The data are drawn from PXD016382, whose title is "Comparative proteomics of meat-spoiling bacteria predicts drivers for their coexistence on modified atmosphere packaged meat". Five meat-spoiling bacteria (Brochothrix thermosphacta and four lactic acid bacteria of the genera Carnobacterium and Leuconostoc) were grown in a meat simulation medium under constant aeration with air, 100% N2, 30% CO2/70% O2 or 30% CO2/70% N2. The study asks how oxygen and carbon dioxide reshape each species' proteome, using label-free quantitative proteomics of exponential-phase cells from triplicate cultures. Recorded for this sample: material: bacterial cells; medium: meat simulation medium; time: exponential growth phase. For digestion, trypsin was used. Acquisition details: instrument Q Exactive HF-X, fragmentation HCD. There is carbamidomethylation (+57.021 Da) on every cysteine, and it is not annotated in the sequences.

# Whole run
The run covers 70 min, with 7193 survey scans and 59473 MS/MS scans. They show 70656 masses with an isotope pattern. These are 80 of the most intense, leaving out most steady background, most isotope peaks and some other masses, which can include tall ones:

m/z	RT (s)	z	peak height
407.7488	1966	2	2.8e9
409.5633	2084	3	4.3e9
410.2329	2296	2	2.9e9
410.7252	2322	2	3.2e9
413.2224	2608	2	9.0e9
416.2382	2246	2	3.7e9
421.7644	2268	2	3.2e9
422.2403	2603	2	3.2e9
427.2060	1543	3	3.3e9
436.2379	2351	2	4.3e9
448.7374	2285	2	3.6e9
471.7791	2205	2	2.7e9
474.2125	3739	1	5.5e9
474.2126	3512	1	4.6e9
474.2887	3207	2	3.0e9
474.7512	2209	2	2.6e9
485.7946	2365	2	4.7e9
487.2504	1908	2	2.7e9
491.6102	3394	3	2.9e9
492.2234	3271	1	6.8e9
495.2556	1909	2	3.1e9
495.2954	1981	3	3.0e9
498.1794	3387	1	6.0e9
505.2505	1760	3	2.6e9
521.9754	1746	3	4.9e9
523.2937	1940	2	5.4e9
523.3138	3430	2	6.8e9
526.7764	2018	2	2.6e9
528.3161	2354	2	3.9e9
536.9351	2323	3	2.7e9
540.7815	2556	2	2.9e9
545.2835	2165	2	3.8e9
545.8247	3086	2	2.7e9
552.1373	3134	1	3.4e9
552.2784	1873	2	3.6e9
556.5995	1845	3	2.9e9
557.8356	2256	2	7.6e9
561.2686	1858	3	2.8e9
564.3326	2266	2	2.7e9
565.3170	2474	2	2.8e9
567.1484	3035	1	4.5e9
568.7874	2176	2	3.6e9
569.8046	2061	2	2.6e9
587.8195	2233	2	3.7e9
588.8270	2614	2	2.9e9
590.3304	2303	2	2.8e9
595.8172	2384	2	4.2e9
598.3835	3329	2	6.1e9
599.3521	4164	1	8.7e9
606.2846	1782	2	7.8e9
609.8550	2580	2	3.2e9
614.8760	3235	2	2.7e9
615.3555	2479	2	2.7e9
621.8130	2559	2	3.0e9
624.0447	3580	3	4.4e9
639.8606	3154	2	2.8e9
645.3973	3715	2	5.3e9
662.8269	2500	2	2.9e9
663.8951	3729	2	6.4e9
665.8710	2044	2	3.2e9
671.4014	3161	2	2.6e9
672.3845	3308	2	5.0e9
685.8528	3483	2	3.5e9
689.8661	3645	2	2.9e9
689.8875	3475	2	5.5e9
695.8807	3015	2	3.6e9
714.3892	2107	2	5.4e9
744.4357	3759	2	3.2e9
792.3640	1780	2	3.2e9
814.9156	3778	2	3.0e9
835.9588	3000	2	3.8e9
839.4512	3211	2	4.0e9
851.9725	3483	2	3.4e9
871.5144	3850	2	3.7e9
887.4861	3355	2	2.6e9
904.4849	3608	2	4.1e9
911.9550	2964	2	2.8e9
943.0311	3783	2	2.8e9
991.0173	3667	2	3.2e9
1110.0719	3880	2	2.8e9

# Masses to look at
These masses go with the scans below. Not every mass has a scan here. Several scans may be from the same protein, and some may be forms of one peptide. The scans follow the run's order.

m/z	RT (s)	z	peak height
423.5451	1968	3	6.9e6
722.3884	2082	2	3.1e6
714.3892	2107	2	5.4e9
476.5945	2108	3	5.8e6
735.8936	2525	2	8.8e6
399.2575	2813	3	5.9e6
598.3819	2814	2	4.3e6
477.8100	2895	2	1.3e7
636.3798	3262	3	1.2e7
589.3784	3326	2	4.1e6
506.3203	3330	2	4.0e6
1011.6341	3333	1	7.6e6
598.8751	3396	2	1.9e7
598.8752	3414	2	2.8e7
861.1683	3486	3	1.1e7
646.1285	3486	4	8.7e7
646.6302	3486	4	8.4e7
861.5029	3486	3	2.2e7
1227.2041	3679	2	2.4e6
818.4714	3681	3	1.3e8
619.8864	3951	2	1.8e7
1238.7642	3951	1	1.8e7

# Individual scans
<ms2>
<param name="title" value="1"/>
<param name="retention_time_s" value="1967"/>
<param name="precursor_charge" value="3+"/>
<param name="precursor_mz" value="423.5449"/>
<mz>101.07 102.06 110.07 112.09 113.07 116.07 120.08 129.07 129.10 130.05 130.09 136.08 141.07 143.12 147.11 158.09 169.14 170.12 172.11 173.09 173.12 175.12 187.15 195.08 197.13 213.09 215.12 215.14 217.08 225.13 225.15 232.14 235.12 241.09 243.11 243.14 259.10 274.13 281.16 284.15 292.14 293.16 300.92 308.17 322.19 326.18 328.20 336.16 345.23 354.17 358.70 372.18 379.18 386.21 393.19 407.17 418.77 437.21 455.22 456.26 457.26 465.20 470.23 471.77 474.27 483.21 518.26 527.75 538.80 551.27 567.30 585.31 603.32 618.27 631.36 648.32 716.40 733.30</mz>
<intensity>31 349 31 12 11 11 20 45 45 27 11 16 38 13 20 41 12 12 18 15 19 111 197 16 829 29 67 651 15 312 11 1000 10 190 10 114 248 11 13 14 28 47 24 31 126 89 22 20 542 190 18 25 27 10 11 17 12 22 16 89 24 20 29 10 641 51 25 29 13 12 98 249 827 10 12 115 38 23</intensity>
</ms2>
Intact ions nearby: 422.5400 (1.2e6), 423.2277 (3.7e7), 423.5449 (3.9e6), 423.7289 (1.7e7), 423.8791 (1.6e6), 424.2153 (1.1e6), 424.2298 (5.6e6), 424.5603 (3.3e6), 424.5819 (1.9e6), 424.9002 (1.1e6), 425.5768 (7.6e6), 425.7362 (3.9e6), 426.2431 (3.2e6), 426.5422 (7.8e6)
Annotated peaks: {"175.12": "y1", "322.19": "y2", "437.21": "y3", "551.27": "y5", "648.32": "y6", "393.19": "y7^2+", "470.23": "y9^2+", "527.75": "y10^2+", "215.14": "b2", "158.09": "y1-NH3", "197.13": "b2-H2O", "187.15": "a2", "292.14": "int GPH", "407.17": "int DGPH", "110.07": "H immonium", "112.09": "R-NH3 immonium", "120.08": "F immonium"}
Leading candidate: TLDGPHPGGDFR (confident)
Source protein: Glyceraldehyde-3-phosphate dehydrogenase (gap, A0A2R7ZY66)

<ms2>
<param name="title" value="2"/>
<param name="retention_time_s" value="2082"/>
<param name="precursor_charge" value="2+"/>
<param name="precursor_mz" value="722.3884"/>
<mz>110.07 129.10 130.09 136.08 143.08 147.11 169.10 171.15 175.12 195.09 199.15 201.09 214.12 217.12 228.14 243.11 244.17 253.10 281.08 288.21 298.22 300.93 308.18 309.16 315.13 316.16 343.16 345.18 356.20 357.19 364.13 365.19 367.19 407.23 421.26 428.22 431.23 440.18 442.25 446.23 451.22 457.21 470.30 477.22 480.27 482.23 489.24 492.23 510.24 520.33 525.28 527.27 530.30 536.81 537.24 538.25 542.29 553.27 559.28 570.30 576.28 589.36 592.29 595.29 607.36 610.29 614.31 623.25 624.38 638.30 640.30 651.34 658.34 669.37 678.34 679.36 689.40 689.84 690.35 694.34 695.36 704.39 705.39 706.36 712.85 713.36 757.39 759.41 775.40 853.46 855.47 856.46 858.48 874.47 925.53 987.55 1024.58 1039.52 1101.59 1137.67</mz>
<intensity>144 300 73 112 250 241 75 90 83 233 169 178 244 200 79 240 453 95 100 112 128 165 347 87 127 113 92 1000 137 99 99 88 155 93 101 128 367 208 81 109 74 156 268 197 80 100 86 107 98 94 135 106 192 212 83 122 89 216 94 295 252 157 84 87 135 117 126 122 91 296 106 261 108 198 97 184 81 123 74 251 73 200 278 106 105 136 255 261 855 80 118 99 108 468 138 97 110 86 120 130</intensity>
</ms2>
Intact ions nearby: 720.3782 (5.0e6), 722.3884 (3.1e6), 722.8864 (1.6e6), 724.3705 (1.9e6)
Annotated peaks: {"147.11": "y1", "775.40": "y8", "874.47": "y9", "987.55": "y10", "1101.59": "y11", "651.34": "y13^2+", "143.08": "b2", "214.12": "b3", "343.16": "b4", "457.21": "b5", "570.30": "b6", "669.37": "b7", "129.10": "y1-H2O", "130.09": "y1-NH3", "530.30": "y6-H2O", "757.39": "y8-H2O", "856.46": "y9-H2O", "542.29": "y11-H2O^2+", "678.34": "y14-NH3^2+", "440.18": "b5-NH3", "553.27": "b6-NH3", "315.13": "int AEN", "428.22": "int AENI"}
Leading candidate: AAAENIVP(+15.99)NTTGAAK (possible)
Source protein: Glyceraldehyde-3-phosphate dehydrogenase (gap, A0A2R7ZY66), if the peptide is right

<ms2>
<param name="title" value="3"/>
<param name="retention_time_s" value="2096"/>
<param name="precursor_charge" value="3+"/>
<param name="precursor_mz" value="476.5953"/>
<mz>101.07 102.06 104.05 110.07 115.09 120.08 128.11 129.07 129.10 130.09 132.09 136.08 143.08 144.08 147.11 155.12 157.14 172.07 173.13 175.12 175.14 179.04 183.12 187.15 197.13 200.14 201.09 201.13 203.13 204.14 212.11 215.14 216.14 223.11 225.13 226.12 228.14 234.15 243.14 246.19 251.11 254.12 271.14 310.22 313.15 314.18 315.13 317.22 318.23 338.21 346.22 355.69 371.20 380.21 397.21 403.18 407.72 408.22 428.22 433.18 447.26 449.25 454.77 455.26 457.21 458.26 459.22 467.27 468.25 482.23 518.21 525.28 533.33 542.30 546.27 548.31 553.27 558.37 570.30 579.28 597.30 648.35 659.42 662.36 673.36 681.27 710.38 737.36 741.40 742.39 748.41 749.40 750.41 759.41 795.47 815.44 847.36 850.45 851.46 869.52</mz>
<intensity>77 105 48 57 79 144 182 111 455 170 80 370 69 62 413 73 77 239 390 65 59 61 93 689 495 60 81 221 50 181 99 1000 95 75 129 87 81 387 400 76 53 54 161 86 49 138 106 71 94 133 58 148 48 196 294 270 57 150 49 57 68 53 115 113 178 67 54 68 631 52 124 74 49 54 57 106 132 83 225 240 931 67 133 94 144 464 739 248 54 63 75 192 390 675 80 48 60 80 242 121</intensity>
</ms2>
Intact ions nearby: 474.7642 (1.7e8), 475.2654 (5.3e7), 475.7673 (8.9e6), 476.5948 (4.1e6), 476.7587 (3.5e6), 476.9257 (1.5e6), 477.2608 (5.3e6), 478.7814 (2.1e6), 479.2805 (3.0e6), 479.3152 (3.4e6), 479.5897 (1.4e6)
Annotated peaks: {"147.11": "y1", "346.22": "y4", "447.26": "y5", "548.31": "y6", "662.36": "y7", "759.41": "y8", "380.21": "y8^2+", "143.08": "b2", "457.21": "b5", "570.30": "b6", "129.10": "y1-H2O", "130.09": "y1-NH3", "200.14": "y2-H2O", "201.13": "y2-NH3", "741.40": "y8-H2O", "742.39": "y8-NH3", "371.20": "y8-H2O^2+", "553.27": "b6-NH3", "748.41": "b8-H2O", "115.09": "a2", "542.30": "a6", "102.06": "E immonium"}
Leading candidate: AAAENIVPNTTGAAK (confident)
Source protein: Glyceraldehyde-3-phosphate dehydrogenase (gap, A0A2R7ZY66)

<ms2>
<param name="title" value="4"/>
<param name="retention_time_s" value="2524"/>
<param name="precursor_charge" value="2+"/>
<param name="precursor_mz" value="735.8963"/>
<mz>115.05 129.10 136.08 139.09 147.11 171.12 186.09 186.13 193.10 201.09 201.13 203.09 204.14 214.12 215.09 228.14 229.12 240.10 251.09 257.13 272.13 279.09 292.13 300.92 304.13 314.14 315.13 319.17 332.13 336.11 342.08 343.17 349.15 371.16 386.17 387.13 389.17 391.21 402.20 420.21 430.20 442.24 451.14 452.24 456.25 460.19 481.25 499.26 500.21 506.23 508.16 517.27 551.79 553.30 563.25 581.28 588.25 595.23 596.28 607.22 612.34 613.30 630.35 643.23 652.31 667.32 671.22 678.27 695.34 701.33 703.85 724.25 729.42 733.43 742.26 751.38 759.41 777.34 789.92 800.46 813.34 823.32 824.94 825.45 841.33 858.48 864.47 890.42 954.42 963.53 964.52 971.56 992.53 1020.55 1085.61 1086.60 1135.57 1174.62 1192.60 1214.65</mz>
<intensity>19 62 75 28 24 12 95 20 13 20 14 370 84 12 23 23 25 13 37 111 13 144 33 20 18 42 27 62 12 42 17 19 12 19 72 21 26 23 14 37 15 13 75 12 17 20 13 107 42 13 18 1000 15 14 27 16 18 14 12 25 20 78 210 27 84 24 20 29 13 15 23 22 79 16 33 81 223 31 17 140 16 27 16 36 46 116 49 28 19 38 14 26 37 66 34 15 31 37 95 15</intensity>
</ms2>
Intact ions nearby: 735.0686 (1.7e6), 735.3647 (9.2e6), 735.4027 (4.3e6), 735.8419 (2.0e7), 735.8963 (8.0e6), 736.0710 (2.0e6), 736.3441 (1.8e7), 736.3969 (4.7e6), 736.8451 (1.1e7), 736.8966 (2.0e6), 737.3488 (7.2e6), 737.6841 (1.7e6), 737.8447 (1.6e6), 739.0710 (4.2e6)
Compared with scan 3, the neutral mass is about 43.01 Da heavier. The peaks in common include scan 3's y1 and y8. Moved by the same mass: scan 3's b6 to 613.30.
Annotated peaks: {"147.11": "y1", "759.41": "y8", "858.48": "y9", "971.56": "y10", "1085.61": "y11", "1214.65": "y12", "115.05": "b1", "186.09": "b2", "257.13": "b3", "386.17": "b4", "500.21": "b5", "613.30": "b6", "129.10": "y1-H2O", "201.13": "y2-NH3", "596.28": "b6-NH3", "695.34": "b7-NH3"}
Leading candidate: (+43.01)-AAAENIVPNTTGAAK (probable)
Source protein: Glyceraldehyde-3-phosphate dehydrogenase (gap, A0A2R7ZY66)

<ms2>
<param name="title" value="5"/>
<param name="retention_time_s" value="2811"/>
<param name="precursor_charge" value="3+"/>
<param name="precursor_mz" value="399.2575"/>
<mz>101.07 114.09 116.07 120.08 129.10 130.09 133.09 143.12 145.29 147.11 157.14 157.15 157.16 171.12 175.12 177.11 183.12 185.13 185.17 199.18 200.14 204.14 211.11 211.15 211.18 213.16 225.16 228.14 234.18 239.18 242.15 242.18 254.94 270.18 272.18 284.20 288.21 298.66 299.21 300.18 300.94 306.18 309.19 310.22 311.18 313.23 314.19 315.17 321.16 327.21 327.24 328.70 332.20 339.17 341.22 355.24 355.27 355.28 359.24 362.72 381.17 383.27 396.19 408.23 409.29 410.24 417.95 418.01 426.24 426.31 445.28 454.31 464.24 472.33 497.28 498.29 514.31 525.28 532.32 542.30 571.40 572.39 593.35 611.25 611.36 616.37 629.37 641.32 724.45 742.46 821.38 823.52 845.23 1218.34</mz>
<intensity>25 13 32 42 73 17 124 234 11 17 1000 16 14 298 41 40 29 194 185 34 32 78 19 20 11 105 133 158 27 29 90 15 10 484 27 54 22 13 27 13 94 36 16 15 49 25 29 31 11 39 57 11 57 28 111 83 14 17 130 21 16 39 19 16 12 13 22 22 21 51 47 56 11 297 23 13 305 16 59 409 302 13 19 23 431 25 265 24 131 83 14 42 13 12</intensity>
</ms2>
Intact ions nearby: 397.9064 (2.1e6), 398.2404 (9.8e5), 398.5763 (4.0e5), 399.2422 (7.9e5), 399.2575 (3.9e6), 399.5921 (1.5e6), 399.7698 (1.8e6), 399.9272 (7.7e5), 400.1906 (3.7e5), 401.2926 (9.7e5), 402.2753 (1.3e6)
Annotated peaks: {"147.11": "y1", "204.14": "y2", "332.20": "y3", "445.28": "y4", "532.32": "y5", "629.37": "y6", "742.46": "y7", "185.13": "b2", "242.15": "b3", "355.24": "b4", "454.31": "b5", "129.10": "y1-H2O", "130.09": "y1-NH3", "314.19": "y3-H2O", "315.17": "y3-NH3", "514.31": "y5-H2O", "611.36": "y6-H2O", "306.18": "y6-H2O^2+", "724.45": "y7-H2O", "362.72": "y7-H2O^2+", "823.52": "y8-H2O", "157.14": "a2", "327.24": "a4", "426.31": "a5", "143.12": "int IG-CO", "171.12": "int IG", "185.17": "int LV-CO", "211.15": "int LP", "213.16": "int LV", "270.18": "int GLV", "284.20": "int IGL", "310.22": "int VLP", "383.27": "int IGLV", "426.24": "int PSLQ", "101.07": "Q immonium"}
Leading candidate: AIGLVLPSLQGK (confident)
Source protein: Glyceraldehyde-3-phosphate dehydrogenase (gap, A0A2R7ZY66)

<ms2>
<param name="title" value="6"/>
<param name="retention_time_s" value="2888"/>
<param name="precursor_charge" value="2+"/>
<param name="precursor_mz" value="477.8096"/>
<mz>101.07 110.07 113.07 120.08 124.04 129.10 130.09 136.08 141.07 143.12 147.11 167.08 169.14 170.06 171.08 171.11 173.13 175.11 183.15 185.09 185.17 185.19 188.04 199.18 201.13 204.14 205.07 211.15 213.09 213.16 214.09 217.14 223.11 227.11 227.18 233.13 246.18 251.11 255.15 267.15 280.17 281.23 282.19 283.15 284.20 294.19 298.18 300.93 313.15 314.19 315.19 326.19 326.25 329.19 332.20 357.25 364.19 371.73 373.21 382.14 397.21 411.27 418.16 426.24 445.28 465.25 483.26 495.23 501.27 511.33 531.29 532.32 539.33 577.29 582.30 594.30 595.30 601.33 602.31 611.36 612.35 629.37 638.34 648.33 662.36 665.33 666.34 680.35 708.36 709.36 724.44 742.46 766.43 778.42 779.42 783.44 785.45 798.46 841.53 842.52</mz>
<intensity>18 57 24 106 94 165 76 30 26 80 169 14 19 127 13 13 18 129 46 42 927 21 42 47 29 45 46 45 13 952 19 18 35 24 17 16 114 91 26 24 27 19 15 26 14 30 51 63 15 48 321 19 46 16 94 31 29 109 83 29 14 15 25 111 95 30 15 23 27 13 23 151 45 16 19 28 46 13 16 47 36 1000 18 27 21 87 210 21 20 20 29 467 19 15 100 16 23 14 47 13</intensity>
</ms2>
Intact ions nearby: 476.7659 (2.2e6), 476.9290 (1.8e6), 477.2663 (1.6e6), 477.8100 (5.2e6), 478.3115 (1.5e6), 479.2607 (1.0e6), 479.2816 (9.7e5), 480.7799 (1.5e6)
Compared with scan 5, the neutral mass is about 241.15 Da lighter. The peaks in common include that scan's y1, y2, y3, y4, y5, y6 and y7. Moved by the same mass: that scan's b5 to 213.16 (b2 here).
Annotated peaks: {"147.11": "y1", "204.14": "y2", "332.20": "y3", "445.28": "y4", "532.32": "y5", "629.37": "y6", "315.19": "y6^2+", "742.46": "y7", "371.73": "y7^2+", "841.53": "y8", "213.16": "b2", "326.25": "b3", "129.10": "y1-H2O", "130.09": "y1-NH3", "314.19": "y3-H2O", "611.36": "y6-H2O", "612.35": "y6-NH3", "185.17": "a2", "167.08": "int PS-H2O", "173.13": "int SL-CO", "183.15": "int LP-CO", "185.09": "int PS", "201.13": "int SL", "211.15": "int LP", "280.17": "int LPS-H2O", "298.18": "int LPS", "329.19": "int SLQ", "411.27": "int LPSL", "426.24": "int PSLQ", "483.26": "int PSLQG", "101.07": "Q immonium"}
Leading candidate: LVLPSLQGK (confident)
Source protein: Glyceraldehyde-3-phosphate dehydrogenase (gap, A0A2R7ZY66)

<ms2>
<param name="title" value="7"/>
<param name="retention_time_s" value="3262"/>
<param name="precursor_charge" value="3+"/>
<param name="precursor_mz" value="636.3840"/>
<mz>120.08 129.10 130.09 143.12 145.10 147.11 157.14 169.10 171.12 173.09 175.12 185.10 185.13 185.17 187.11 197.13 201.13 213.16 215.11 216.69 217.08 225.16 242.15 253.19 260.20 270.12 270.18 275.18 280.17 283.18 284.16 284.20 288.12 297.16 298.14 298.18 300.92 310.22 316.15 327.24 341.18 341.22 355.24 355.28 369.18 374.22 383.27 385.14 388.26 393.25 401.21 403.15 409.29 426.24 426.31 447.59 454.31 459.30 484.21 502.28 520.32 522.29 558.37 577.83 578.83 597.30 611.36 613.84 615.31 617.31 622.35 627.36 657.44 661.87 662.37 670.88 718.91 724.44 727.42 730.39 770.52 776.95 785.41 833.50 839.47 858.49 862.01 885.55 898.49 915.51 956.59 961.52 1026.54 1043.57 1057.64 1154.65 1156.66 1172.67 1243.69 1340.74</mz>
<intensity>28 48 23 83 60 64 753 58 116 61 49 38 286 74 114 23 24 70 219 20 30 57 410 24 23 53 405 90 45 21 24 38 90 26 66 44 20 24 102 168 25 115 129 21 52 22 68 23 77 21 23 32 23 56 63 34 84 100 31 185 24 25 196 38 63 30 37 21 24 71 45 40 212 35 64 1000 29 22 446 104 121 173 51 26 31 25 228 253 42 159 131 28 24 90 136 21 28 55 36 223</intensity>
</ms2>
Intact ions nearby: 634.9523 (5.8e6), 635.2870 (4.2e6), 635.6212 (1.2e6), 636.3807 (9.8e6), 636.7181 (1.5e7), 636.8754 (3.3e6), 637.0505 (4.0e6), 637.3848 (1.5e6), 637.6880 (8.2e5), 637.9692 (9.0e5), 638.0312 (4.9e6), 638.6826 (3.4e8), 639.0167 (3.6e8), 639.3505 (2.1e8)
Compared with scan 5, the neutral mass is about 711.38 Da heavier. The peaks in common include scan 5's b2, b3, b4 and b5. Shifted by that mass: scan 5's y1 to 858.49 (y8 here), y2 to 915.51 (y9 here), y3 to 1043.57 (y10 here), y4 to 1156.66 (y11 here), y5 to 1243.69 (y12 here).
Annotated peaks: {"175.12": "y1", "374.22": "y3", "502.28": "y5", "617.31": "y6", "730.39": "y7", "858.49": "y8", "915.51": "y9", "1043.57": "y10", "522.29": "y10^2+", "1156.66": "y11", "578.83": "y11^2+", "1243.69": "y12", "622.35": "y12^2+", "1340.74": "y13", "670.88": "y13^2+", "727.42": "y14^2+", "776.95": "y15^2+", "833.50": "y16^2+", "862.01": "y17^2+", "185.13": "b2", "242.15": "b3", "355.24": "b4", "454.31": "b5", "898.49": "y9-NH3", "1026.54": "y10-NH3", "613.84": "y12-NH3^2+", "661.87": "y13-H2O^2+", "662.37": "y13-NH3^2+", "718.91": "y14-NH3^2+", "157.14": "a2", "327.24": "a4", "426.31": "a5", "143.12": "int IG-CO", "171.12": "int IG", "185.10": "int PS", "185.17": "int LV-CO", "201.13": "int SL", "213.16": "int LV", "270.18": "int GLV", "280.17": "int LPS-H2O", "284.20": "int IGL", "298.18": "int LPS", "310.22": "int VLP", "383.27": "int IGLV", "426.24": "int PSLQ", "611.36": "int PSLQGK"}
Leading candidate: AIGLVLPSLQGKLDGAAQR (confident)
Source protein: Glyceraldehyde-3-phosphate dehydrogenase (gap, A0A2R7ZY66)
Apparently also in the isolation window: VDTADLVVALGAK (2+, m/z 636.37): y1 147.11, b2 215.11, y3 275.18, b3 316.15, y4 388.26, y5 459.30, y6 558.37, b6 615.31, y7 657.44, y8 770.52, y9 885.55, y10 956.59, y11 1057.64, y12 1172.67

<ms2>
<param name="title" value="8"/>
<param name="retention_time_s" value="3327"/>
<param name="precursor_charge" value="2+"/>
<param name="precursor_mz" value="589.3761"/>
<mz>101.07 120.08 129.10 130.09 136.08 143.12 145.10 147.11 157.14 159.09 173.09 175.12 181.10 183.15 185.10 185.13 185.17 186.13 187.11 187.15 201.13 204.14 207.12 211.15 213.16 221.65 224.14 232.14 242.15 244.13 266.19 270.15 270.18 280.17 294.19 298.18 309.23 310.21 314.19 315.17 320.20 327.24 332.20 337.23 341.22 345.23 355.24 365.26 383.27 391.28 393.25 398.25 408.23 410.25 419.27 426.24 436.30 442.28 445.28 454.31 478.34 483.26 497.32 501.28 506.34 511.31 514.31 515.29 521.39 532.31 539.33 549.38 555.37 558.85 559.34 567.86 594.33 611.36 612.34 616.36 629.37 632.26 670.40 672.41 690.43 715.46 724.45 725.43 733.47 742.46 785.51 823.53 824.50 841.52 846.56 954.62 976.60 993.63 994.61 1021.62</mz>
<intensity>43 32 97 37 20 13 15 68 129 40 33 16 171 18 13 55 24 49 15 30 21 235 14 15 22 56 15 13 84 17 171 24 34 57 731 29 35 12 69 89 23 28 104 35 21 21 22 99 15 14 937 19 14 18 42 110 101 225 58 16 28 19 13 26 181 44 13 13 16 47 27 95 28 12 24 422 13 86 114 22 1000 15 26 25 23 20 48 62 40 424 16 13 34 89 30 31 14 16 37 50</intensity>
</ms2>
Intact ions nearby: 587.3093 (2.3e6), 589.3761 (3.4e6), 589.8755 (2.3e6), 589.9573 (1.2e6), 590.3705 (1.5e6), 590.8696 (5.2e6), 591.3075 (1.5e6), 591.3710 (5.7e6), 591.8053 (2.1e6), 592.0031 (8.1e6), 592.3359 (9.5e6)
Annotated peaks: none made
Leading candidate: unassigned

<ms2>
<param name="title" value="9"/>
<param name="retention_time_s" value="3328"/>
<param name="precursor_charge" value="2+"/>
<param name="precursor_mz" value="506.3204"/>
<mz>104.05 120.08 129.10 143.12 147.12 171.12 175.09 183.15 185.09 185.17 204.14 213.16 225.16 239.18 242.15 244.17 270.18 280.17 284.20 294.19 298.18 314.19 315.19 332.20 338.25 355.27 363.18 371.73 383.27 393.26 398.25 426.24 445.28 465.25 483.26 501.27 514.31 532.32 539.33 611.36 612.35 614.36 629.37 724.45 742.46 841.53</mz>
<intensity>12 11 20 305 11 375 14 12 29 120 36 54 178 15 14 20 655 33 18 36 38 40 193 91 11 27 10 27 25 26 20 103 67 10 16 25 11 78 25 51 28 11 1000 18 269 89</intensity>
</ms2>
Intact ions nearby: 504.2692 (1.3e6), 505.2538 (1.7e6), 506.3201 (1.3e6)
Compared with scan 6, this peptide measures about 57.02 Da heavier. Recurring here: scan 6's y3, y4, y5, y6, y6^2+, y7, y7^2+ and y8. Moved by the same mass: scan 6's b2 to 270.18 (b3 here), b3 to 383.27 (b4 here).
Annotated peaks: {"147.12": "y1", "204.14": "y2", "332.20": "y3", "445.28": "y4", "532.32": "y5", "629.37": "y6", "315.19": "y6^2+", "742.46": "y7", "371.73": "y7^2+", "841.53": "y8", "171.12": "b2", "270.18": "b3", "383.27": "b4", "129.10": "y1-H2O", "314.19": "y3-H2O", "514.31": "y5-H2O", "611.36": "y6-H2O", "612.35": "y6-NH3", "724.45": "y7-H2O", "143.12": "a2", "355.27": "a4", "185.09": "int PS", "185.17": "int LV-CO", "213.16": "int LV", "242.15": "int LQ", "280.17": "int LPS-H2O", "298.18": "int LPS", "426.24": "int PSLQ", "483.26": "int PSLQG"}
Leading candidate: GLVLPSLQGK (confident)
Source protein: Glyceraldehyde-3-phosphate dehydrogenase (gap, A0A2R7ZY66)

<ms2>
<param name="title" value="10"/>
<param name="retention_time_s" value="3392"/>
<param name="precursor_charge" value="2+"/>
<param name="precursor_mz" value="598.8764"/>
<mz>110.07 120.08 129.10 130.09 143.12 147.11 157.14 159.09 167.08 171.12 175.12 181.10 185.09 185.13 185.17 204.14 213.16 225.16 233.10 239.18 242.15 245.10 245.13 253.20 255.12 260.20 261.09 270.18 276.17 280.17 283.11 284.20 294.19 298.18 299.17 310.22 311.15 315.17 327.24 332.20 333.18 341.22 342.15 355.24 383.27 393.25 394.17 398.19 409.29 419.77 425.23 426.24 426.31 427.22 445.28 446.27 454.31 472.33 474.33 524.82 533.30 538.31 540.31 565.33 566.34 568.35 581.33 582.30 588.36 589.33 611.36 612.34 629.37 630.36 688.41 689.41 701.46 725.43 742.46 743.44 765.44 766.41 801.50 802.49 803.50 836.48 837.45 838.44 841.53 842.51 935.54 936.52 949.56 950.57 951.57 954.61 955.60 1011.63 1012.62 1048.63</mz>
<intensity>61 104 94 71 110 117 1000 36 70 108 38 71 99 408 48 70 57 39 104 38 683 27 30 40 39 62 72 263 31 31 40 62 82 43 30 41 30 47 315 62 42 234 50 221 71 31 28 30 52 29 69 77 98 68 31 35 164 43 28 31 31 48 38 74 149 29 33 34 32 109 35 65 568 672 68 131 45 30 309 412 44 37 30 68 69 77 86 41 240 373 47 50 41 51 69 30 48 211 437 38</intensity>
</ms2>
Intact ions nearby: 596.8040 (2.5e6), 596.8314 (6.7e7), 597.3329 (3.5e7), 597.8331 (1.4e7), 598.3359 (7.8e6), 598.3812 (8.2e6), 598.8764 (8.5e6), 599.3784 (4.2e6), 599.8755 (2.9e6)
Compared with scan 5, this peptide measures about 0.99 Da heavier. Recurring here: scan 5's b2, b3, b4, b5, y1 and y2. Moved by the same mass: that scan's y3 to 333.18, y4 to 446.27, y5 to 533.30, y6 to 630.36, y7 to 743.44.
Annotated peaks: {"147.11": "y1", "204.14": "y2", "333.18": "y3", "446.27": "y4", "533.30": "y5", "630.36": "y6", "743.44": "y7", "842.51": "y8", "955.60": "y9", "1012.62": "y10", "185.13": "b2", "242.15": "b3", "355.24": "b4", "454.31": "b5", "129.10": "y1-H2O", "130.09": "y1-NH3", "315.17": "y3-H2O", "612.34": "y6-H2O", "725.43": "y7-H2O", "157.14": "a2", "327.24": "a4", "426.31": "a5", "143.12": "int IG-CO", "167.08": "int PS-H2O", "171.12": "int IG", "185.09": "int PS", "185.17": "int LV-CO", "213.16": "int LV", "270.18": "int GLV", "280.17": "int LPS-H2O", "284.20": "int IGL", "298.18": "int LPS", "310.22": "int VLP", "383.27": "int IGLV", "427.22": "int PSLQ(+0.98)"}
Leading candidate: AIGLVLPSLQ(+0.98)GK (probable)
Source protein: Glyceraldehyde-3-phosphate dehydrogenase (gap, A0A2R7ZY66)

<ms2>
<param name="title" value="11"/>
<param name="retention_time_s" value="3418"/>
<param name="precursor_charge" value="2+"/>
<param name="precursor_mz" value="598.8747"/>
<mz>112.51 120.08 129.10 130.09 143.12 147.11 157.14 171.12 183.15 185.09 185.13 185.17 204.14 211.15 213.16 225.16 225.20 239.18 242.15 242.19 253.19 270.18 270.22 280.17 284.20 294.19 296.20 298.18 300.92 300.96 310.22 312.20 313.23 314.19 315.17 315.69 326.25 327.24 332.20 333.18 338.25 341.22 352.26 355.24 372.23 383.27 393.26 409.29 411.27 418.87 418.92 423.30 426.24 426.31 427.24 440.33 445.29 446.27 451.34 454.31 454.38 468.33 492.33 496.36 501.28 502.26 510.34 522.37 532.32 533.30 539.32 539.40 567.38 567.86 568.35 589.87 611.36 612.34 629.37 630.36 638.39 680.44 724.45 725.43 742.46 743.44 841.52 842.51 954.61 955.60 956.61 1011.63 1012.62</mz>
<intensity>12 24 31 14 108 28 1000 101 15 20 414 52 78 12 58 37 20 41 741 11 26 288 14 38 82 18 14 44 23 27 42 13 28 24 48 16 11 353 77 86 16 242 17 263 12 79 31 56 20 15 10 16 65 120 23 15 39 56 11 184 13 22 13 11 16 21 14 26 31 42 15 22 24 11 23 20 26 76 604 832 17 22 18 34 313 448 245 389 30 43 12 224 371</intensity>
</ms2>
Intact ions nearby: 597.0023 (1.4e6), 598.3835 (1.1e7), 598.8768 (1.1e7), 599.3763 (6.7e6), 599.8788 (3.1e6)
The same precursor as scan 10 and at about the same time. Recurring here: scan 10's y3, y4, y5, y6, y7, y8, y9 and y10.
Annotated peaks: {"147.11": "y1", "204.14": "y2", "333.18": "y3", "446.27": "y4", "533.30": "y5", "630.36": "y6", "315.69": "y6^2+", "743.44": "y7", "372.23": "y7^2+", "842.51": "y8", "955.60": "y9", "1012.62": "y10", "185.13": "b2", "242.15": "b3", "355.24": "b4", "454.31": "b5", "567.38": "b6", "129.10": "y1-H2O", "130.09": "y1-NH3", "612.34": "y6-H2O", "725.43": "y7-H2O", "157.14": "a2", "327.24": "a4", "426.31": "a5", "539.40": "a6", "589.87": "p-H2O^2+", "143.12": "int IG-CO", "171.12": "int IG", "183.15": "int LP-CO", "185.09": "int PS", "185.17": "int LV-CO", "211.15": "int LP", "213.16": "int LV", "270.18": "int GLV", "280.17": "int LPS-H2O", "284.20": "int IGL", "298.18": "int LPS", "310.22": "int VLP", "326.25": "int LVL", "383.27": "int IGLV", "411.27": "int LPSL", "423.30": "int LVLP"}
Leading candidate: AIGLVLPSLQ(+0.98)GK (possible) or AIGLVLPSLQGK via the M+1 peak (unlikely)
A deamidated peptide is hard to tell from a heavier isotope of the unmodified one.
Source protein: Glyceraldehyde-3-phosphate dehydrogenase (gap, A0A2R7ZY66), if the peptide is right

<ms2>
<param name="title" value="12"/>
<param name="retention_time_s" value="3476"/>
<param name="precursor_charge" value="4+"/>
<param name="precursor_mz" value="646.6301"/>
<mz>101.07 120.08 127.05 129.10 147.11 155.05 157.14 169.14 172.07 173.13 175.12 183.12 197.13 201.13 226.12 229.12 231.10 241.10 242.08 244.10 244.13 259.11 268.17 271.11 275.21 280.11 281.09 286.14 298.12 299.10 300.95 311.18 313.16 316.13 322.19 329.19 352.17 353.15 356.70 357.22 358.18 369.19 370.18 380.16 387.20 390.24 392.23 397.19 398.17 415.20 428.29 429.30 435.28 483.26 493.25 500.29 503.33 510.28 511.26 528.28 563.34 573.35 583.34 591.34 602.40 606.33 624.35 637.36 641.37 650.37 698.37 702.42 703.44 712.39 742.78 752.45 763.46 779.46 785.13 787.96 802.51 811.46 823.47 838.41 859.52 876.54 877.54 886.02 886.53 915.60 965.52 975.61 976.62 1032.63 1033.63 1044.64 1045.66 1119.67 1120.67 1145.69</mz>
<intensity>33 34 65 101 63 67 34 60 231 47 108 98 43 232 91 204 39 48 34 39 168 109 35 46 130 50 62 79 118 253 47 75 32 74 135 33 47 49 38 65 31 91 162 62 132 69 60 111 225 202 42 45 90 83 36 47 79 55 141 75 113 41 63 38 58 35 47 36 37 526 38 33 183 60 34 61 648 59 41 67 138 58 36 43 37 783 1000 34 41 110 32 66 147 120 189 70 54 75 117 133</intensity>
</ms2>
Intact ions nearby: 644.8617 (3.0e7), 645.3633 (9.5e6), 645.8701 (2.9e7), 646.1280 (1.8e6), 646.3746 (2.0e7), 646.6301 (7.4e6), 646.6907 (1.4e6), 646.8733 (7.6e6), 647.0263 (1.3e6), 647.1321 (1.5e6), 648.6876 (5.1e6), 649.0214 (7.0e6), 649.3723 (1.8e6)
Annotated peaks: {"147.11": "y1", "275.21": "y2", "390.24": "y3", "503.33": "y4", "602.40": "y5", "703.44": "y6", "802.51": "y7", "915.60": "y8", "1044.64": "y9", "1145.69": "y10", "573.35": "y10^2+", "752.45": "y14^2+", "787.96": "y15^2+", "886.02": "y17^2+", "785.13": "y23^3+", "823.47": "y24^3+", "229.12": "b2", "286.14": "b3", "712.39": "b7", "356.70": "b7^2+", "811.46": "b8", "129.10": "y1-H2O", "779.46": "y15-NH3^2+", "201.13": "a2", "101.07": "Q immonium", "886.53": "y17^2+ 13C"}
Leading candidate: LDGAAQRVPVATGSLTELVTVLDKK via the M+2 peak (confident)
Source protein: Glyceraldehyde-3-phosphate dehydrogenase (gap, A0A2R7ZY66)

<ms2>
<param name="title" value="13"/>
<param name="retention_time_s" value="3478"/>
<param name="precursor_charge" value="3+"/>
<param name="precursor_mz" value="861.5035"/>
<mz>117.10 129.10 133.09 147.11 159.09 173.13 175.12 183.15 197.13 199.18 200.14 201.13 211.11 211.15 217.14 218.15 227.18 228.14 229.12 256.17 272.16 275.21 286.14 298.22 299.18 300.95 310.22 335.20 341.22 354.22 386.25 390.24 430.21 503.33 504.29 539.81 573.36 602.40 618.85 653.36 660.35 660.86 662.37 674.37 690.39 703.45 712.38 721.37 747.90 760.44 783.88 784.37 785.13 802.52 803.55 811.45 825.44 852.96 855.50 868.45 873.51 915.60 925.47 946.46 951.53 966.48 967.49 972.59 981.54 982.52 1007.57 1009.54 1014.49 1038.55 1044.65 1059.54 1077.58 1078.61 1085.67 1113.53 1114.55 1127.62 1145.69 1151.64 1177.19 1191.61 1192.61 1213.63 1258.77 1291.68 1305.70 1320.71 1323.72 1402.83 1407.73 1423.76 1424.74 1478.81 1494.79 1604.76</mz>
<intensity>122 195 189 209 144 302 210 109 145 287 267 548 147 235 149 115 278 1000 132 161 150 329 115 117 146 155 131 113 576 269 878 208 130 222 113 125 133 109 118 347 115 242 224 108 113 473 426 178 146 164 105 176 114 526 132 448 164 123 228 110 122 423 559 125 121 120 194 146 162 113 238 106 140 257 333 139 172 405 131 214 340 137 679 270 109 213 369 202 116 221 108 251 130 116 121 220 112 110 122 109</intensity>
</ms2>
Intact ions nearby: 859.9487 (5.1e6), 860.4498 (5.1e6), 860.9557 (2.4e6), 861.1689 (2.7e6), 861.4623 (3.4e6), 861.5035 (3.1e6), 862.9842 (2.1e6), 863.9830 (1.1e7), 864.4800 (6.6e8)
Annotated peaks: {"147.11": "y1", "275.21": "y2", "390.24": "y3", "503.33": "y4", "602.40": "y5", "703.45": "y6", "802.52": "y7", "915.60": "y8", "1044.65": "y9", "1145.69": "y10", "573.36": "y10^2+", "1258.77": "y11", "1402.83": "y13", "1177.19": "y23^2+", "785.13": "y23^3+", "229.12": "b2", "286.14": "b3", "712.38": "b7", "811.45": "b8", "1007.57": "b10", "504.29": "b10^2+", "1078.61": "b11", "539.81": "b11^2+", "618.85": "b13^2+", "1323.72": "b14", "662.37": "b14^2+", "129.10": "y1-H2O", "211.11": "b2-H2O", "1305.70": "b14-H2O", "653.36": "b14-H2O^2+", "760.44": "b16-H2O^2+", "825.44": "b17-NH3^2+", "201.13": "a2", "855.50": "p-NH3^3+", "272.16": "int VAT"}
Leading candidate: LDGAAQRVPVATGSLTELVTVLDKK via the M+1 peak (confident)
Source protein: Glyceraldehyde-3-phosphate dehydrogenase (gap, A0A2R7ZY66)

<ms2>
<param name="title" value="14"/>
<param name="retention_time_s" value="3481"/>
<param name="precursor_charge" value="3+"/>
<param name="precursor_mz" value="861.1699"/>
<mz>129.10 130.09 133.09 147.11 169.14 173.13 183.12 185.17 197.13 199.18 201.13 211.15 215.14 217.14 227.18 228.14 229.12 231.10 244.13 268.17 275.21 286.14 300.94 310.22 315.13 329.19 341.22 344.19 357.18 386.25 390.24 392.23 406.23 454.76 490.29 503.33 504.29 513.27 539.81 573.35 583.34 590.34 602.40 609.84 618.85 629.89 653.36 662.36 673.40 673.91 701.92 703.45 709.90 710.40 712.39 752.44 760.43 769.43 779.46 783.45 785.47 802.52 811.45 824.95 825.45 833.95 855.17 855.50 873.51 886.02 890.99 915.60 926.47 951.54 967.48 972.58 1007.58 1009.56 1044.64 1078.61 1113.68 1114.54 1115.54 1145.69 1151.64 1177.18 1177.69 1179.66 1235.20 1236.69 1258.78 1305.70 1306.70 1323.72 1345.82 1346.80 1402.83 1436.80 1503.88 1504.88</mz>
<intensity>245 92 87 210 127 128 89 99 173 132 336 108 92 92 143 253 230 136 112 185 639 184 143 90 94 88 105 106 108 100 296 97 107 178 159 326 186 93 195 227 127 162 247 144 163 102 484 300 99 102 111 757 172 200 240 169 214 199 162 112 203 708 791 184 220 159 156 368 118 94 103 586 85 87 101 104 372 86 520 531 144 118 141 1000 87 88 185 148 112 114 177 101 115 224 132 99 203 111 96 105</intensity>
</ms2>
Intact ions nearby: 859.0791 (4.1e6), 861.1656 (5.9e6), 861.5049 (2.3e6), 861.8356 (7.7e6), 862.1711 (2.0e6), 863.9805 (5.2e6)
Annotated peaks: {"147.11": "y1", "275.21": "y2", "390.24": "y3", "503.33": "y4", "602.40": "y5", "703.45": "y6", "802.52": "y7", "915.60": "y8", "1044.64": "y9", "1145.69": "y10", "573.35": "y10^2+", "1258.78": "y11", "629.89": "y11^2+", "1345.82": "y12", "673.40": "y12^2+", "1402.83": "y13", "701.92": "y13^2+", "1503.88": "y14", "752.44": "y14^2+", "886.02": "y17^2+", "1177.18": "y23^2+", "229.12": "b2", "286.14": "b3", "357.18": "b4", "712.39": "b7", "811.45": "b8", "406.23": "b8^2+", "454.76": "b9^2+", "1007.58": "b10", "504.29": "b10^2+", "1078.61": "b11", "539.81": "b11^2+", "1179.66": "b12", "590.34": "b12^2+", "1236.69": "b13", "618.85": "b13^2+", "1323.72": "b14", "662.36": "b14^2+", "1436.80": "b15", "769.43": "b16^2+", "833.95": "b17^2+", "129.10": "y1-H2O", "130.09": "y1-NH3", "609.84": "b13-H2O^2+", "1305.70": "b14-H2O", "1306.70": "b14-NH3", "653.36": "b14-H2O^2+", "709.90": "b15-H2O^2+", "710.40": "b15-NH3^2+", "760.43": "b16-H2O^2+", "824.95": "b17-H2O^2+", "825.45": "b17-NH3^2+", "201.13": "a2", "329.19": "a4", "783.45": "a8", "855.17": "p-H2O^3+", "855.50": "p-NH3^3+", "169.14": "int VP-CO", "197.13": "int VP", "215.14": "int LT", "231.10": "int TE", "244.13": "int DK", "268.17": "int PVA", "315.13": "int DGAA", "344.19": "int LTE", "513.27": "int PVATGS", "673.91": "y12^2+ 13C", "1177.69": "y23^2+ 13C", "1504.88": "y14 13C"}
Leading candidate: LDGAAQRVPVATGSLTELVTVLDKK (confident)
Source protein: Glyceraldehyde-3-phosphate dehydrogenase (gap, A0A2R7ZY66)

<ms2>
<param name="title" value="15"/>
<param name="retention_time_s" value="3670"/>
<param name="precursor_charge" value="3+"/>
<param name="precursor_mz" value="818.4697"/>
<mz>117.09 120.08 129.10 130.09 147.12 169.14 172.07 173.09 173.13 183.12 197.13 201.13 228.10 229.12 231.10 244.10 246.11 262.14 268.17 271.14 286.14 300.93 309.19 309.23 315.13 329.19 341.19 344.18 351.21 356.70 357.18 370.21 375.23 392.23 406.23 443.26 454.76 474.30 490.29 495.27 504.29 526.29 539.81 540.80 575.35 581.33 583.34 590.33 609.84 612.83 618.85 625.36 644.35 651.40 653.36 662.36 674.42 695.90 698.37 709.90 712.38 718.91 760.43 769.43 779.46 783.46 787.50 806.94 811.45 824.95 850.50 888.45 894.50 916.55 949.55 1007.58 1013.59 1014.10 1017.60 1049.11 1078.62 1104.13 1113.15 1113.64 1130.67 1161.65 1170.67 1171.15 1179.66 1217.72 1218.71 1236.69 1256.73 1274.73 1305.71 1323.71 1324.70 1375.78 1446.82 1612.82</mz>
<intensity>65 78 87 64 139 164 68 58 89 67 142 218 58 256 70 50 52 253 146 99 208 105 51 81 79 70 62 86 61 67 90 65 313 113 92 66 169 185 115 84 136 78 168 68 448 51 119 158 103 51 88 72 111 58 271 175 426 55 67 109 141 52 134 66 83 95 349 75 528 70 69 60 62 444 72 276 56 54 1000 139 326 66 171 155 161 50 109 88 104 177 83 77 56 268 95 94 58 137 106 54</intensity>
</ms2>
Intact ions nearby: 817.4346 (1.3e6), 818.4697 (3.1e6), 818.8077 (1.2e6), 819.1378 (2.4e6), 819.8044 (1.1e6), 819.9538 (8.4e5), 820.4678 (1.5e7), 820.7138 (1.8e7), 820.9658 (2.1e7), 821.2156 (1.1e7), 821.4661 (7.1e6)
Against scan 14, the neutral mass is about 128.10 Da lighter. The peaks in common include scan 14's b12, b12^2+, b13, b13^2+, b14, b14^2+, b16^2+ and y1. Shifted by that mass: that scan's y3 to 262.14 (y2 here), y4 to 375.23 (y3 here), y5 to 474.30 (y4 here), y6 to 575.35 (y5 here), y7 to 674.42 (y6 here).
Annotated peaks: {"147.12": "y1", "262.14": "y2", "375.23": "y3", "474.30": "y4", "575.35": "y5", "674.42": "y6", "787.50": "y7", "916.55": "y8", "1017.60": "y9", "1130.67": "y10", "1217.72": "y11", "1274.73": "y12", "1375.78": "y13", "1446.82": "y14", "1013.59": "y19^2+", "1049.11": "y20^2+", "1113.15": "y22^2+", "1170.67": "y23^2+", "229.12": "b2", "286.14": "b3", "357.18": "b4", "712.38": "b7", "356.70": "b7^2+", "811.45": "b8", "406.23": "b8^2+", "454.76": "b9^2+", "1007.58": "b10", "504.29": "b10^2+", "1078.62": "b11", "539.81": "b11^2+", "1179.66": "b12", "590.33": "b12^2+", "1236.69": "b13", "618.85": "b13^2+", "1323.71": "b14", "662.36": "b14^2+", "718.91": "b15^2+", "769.43": "b16^2+", "129.10": "y1-H2O", "130.09": "y1-NH3", "1256.73": "y12-H2O", "1104.13": "y22-H2O^2+", "1161.65": "b12-H2O", "581.33": "b12-H2O^2+", "609.84": "b13-H2O^2+", "1305.71": "b14-H2O", "653.36": "b14-H2O^2+", "709.90": "b15-H2O^2+", "760.43": "b16-H2O^2+", "824.95": "b17-H2O^2+", "201.13": "a2", "329.19": "a4", "783.46": "a8", "169.14": "int VP-CO", "173.09": "int AT", "197.13": "int VP", "228.10": "int TGS-H2O", "231.10": "int TE", "244.10": "int DGA", "246.11": "int TGS", "268.17": "int PVA", "271.14": "int AAQ", "315.13": "int DGAA", "344.18": "int LTE", "443.26": "int TELV"}
Leading candidate: LDGAAQRVPVATGSLTELVTVLDK (confident)
Source protein: Glyceraldehyde-3-phosphate dehydrogenase (gap, A0A2R7ZY66)

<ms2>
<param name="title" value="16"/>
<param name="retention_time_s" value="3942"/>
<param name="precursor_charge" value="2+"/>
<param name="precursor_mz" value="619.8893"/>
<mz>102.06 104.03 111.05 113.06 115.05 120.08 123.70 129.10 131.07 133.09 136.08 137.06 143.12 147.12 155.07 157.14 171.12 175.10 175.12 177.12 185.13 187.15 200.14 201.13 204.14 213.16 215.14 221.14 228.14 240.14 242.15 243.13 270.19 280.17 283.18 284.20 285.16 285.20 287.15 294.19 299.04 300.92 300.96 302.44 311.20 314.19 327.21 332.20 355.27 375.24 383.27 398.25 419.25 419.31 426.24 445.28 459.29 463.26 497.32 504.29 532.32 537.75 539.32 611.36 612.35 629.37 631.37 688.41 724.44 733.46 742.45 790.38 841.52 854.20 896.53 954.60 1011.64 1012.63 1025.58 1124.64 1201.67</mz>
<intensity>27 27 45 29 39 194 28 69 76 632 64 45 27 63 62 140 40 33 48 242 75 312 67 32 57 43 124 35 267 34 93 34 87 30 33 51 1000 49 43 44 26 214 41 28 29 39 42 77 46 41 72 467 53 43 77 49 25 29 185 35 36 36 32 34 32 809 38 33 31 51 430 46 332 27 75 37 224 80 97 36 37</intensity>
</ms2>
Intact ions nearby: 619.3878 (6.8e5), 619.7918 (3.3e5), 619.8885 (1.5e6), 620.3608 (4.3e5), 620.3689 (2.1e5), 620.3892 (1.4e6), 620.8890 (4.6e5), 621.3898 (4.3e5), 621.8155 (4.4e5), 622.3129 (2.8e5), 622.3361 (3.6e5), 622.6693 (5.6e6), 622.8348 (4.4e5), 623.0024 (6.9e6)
Against scan 5, the neutral mass is about 43.01 Da heavier. The peaks in common include scan 5's y1, y2, y3, y4, y5, y6 and y7. Shifted by that mass: that scan's b2 to 228.14, b3 to 285.16, b4 to 398.25, b5 to 497.32.
Annotated peaks: {"147.12": "y1", "204.14": "y2", "332.20": "y3", "445.28": "y4", "532.32": "y5", "629.37": "y6", "742.45": "y7", "841.52": "y8", "954.60": "y9", "1011.64": "y10", "115.05": "b1", "228.14": "b2", "285.16": "b3", "398.25": "b4", "497.32": "b5", "129.10": "y1-H2O", "314.19": "y3-H2O", "611.36": "y6-H2O", "612.35": "y6-NH3", "200.14": "a2", "143.12": "int IG-CO", "171.12": "int IG", "201.13": "int SL", "213.16": "int LV", "242.15": "int LQ", "270.19": "int GLV", "284.20": "int IGL", "383.27": "int IGLV", "426.24": "int PSLQ"}
Leading candidate: (+43.01)-AIGLVLPSLQGK (probable)
Source protein: Glyceraldehyde-3-phosphate dehydrogenase (gap, A0A2R7ZY66)

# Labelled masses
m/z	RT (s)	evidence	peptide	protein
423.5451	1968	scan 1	TLDGPHPGGDFR	gap
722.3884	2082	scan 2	AAAENIVP(+15.99)NTTGAAK (only a guess)	gap, if the peptide is right
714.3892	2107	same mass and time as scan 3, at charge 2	AAAENIVPNTTGAAK	gap
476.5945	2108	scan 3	AAAENIVPNTTGAAK	gap
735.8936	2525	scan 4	(+43.01)-AAAENIVPNTTGAAK	gap
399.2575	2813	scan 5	AIGLVLPSLQGK	gap
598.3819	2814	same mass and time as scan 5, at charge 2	AIGLVLPSLQGK	gap
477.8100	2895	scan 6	LVLPSLQGK	gap
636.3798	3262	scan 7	AIGLVLPSLQGKLDGAAQR	gap
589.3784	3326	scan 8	unknown	-
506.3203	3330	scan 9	GLVLPSLQGK	gap
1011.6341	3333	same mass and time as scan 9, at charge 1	GLVLPSLQGK	gap
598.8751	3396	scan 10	AIGLVLPSLQ(+0.98)GK	gap
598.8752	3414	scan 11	AIGLVLPSLQ(+0.98)GK (uncertain)	gap, if the peptide is right
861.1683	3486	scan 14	LDGAAQRVPVATGSLTELVTVLDKK	gap
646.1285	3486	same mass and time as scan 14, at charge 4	LDGAAQRVPVATGSLTELVTVLDKK	gap
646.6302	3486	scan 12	LDGAAQRVPVATGSLTELVTVLDKK via the M+2 peak	gap
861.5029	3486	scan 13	LDGAAQRVPVATGSLTELVTVLDKK via the M+1 peak	gap
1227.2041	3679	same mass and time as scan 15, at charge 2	LDGAAQRVPVATGSLTELVTVLDK	gap
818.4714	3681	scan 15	LDGAAQRVPVATGSLTELVTVLDK	gap
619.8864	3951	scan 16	(+43.01)-AIGLVLPSLQGK	gap
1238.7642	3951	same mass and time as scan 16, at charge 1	(+43.01)-AIGLVLPSLQGK	gap

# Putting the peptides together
- Scans 1, 3, 4, 5, 6, 7, 9, 10, 12, 13, 14, 15 and 16: 8 peptides of Glyceraldehyde-3-phosphate dehydrogenase (gap, A0A2R7ZY66). These scans cover residues 186-197 and 201-252 of its 334 residues. Scans 2 and 11 may belong here too.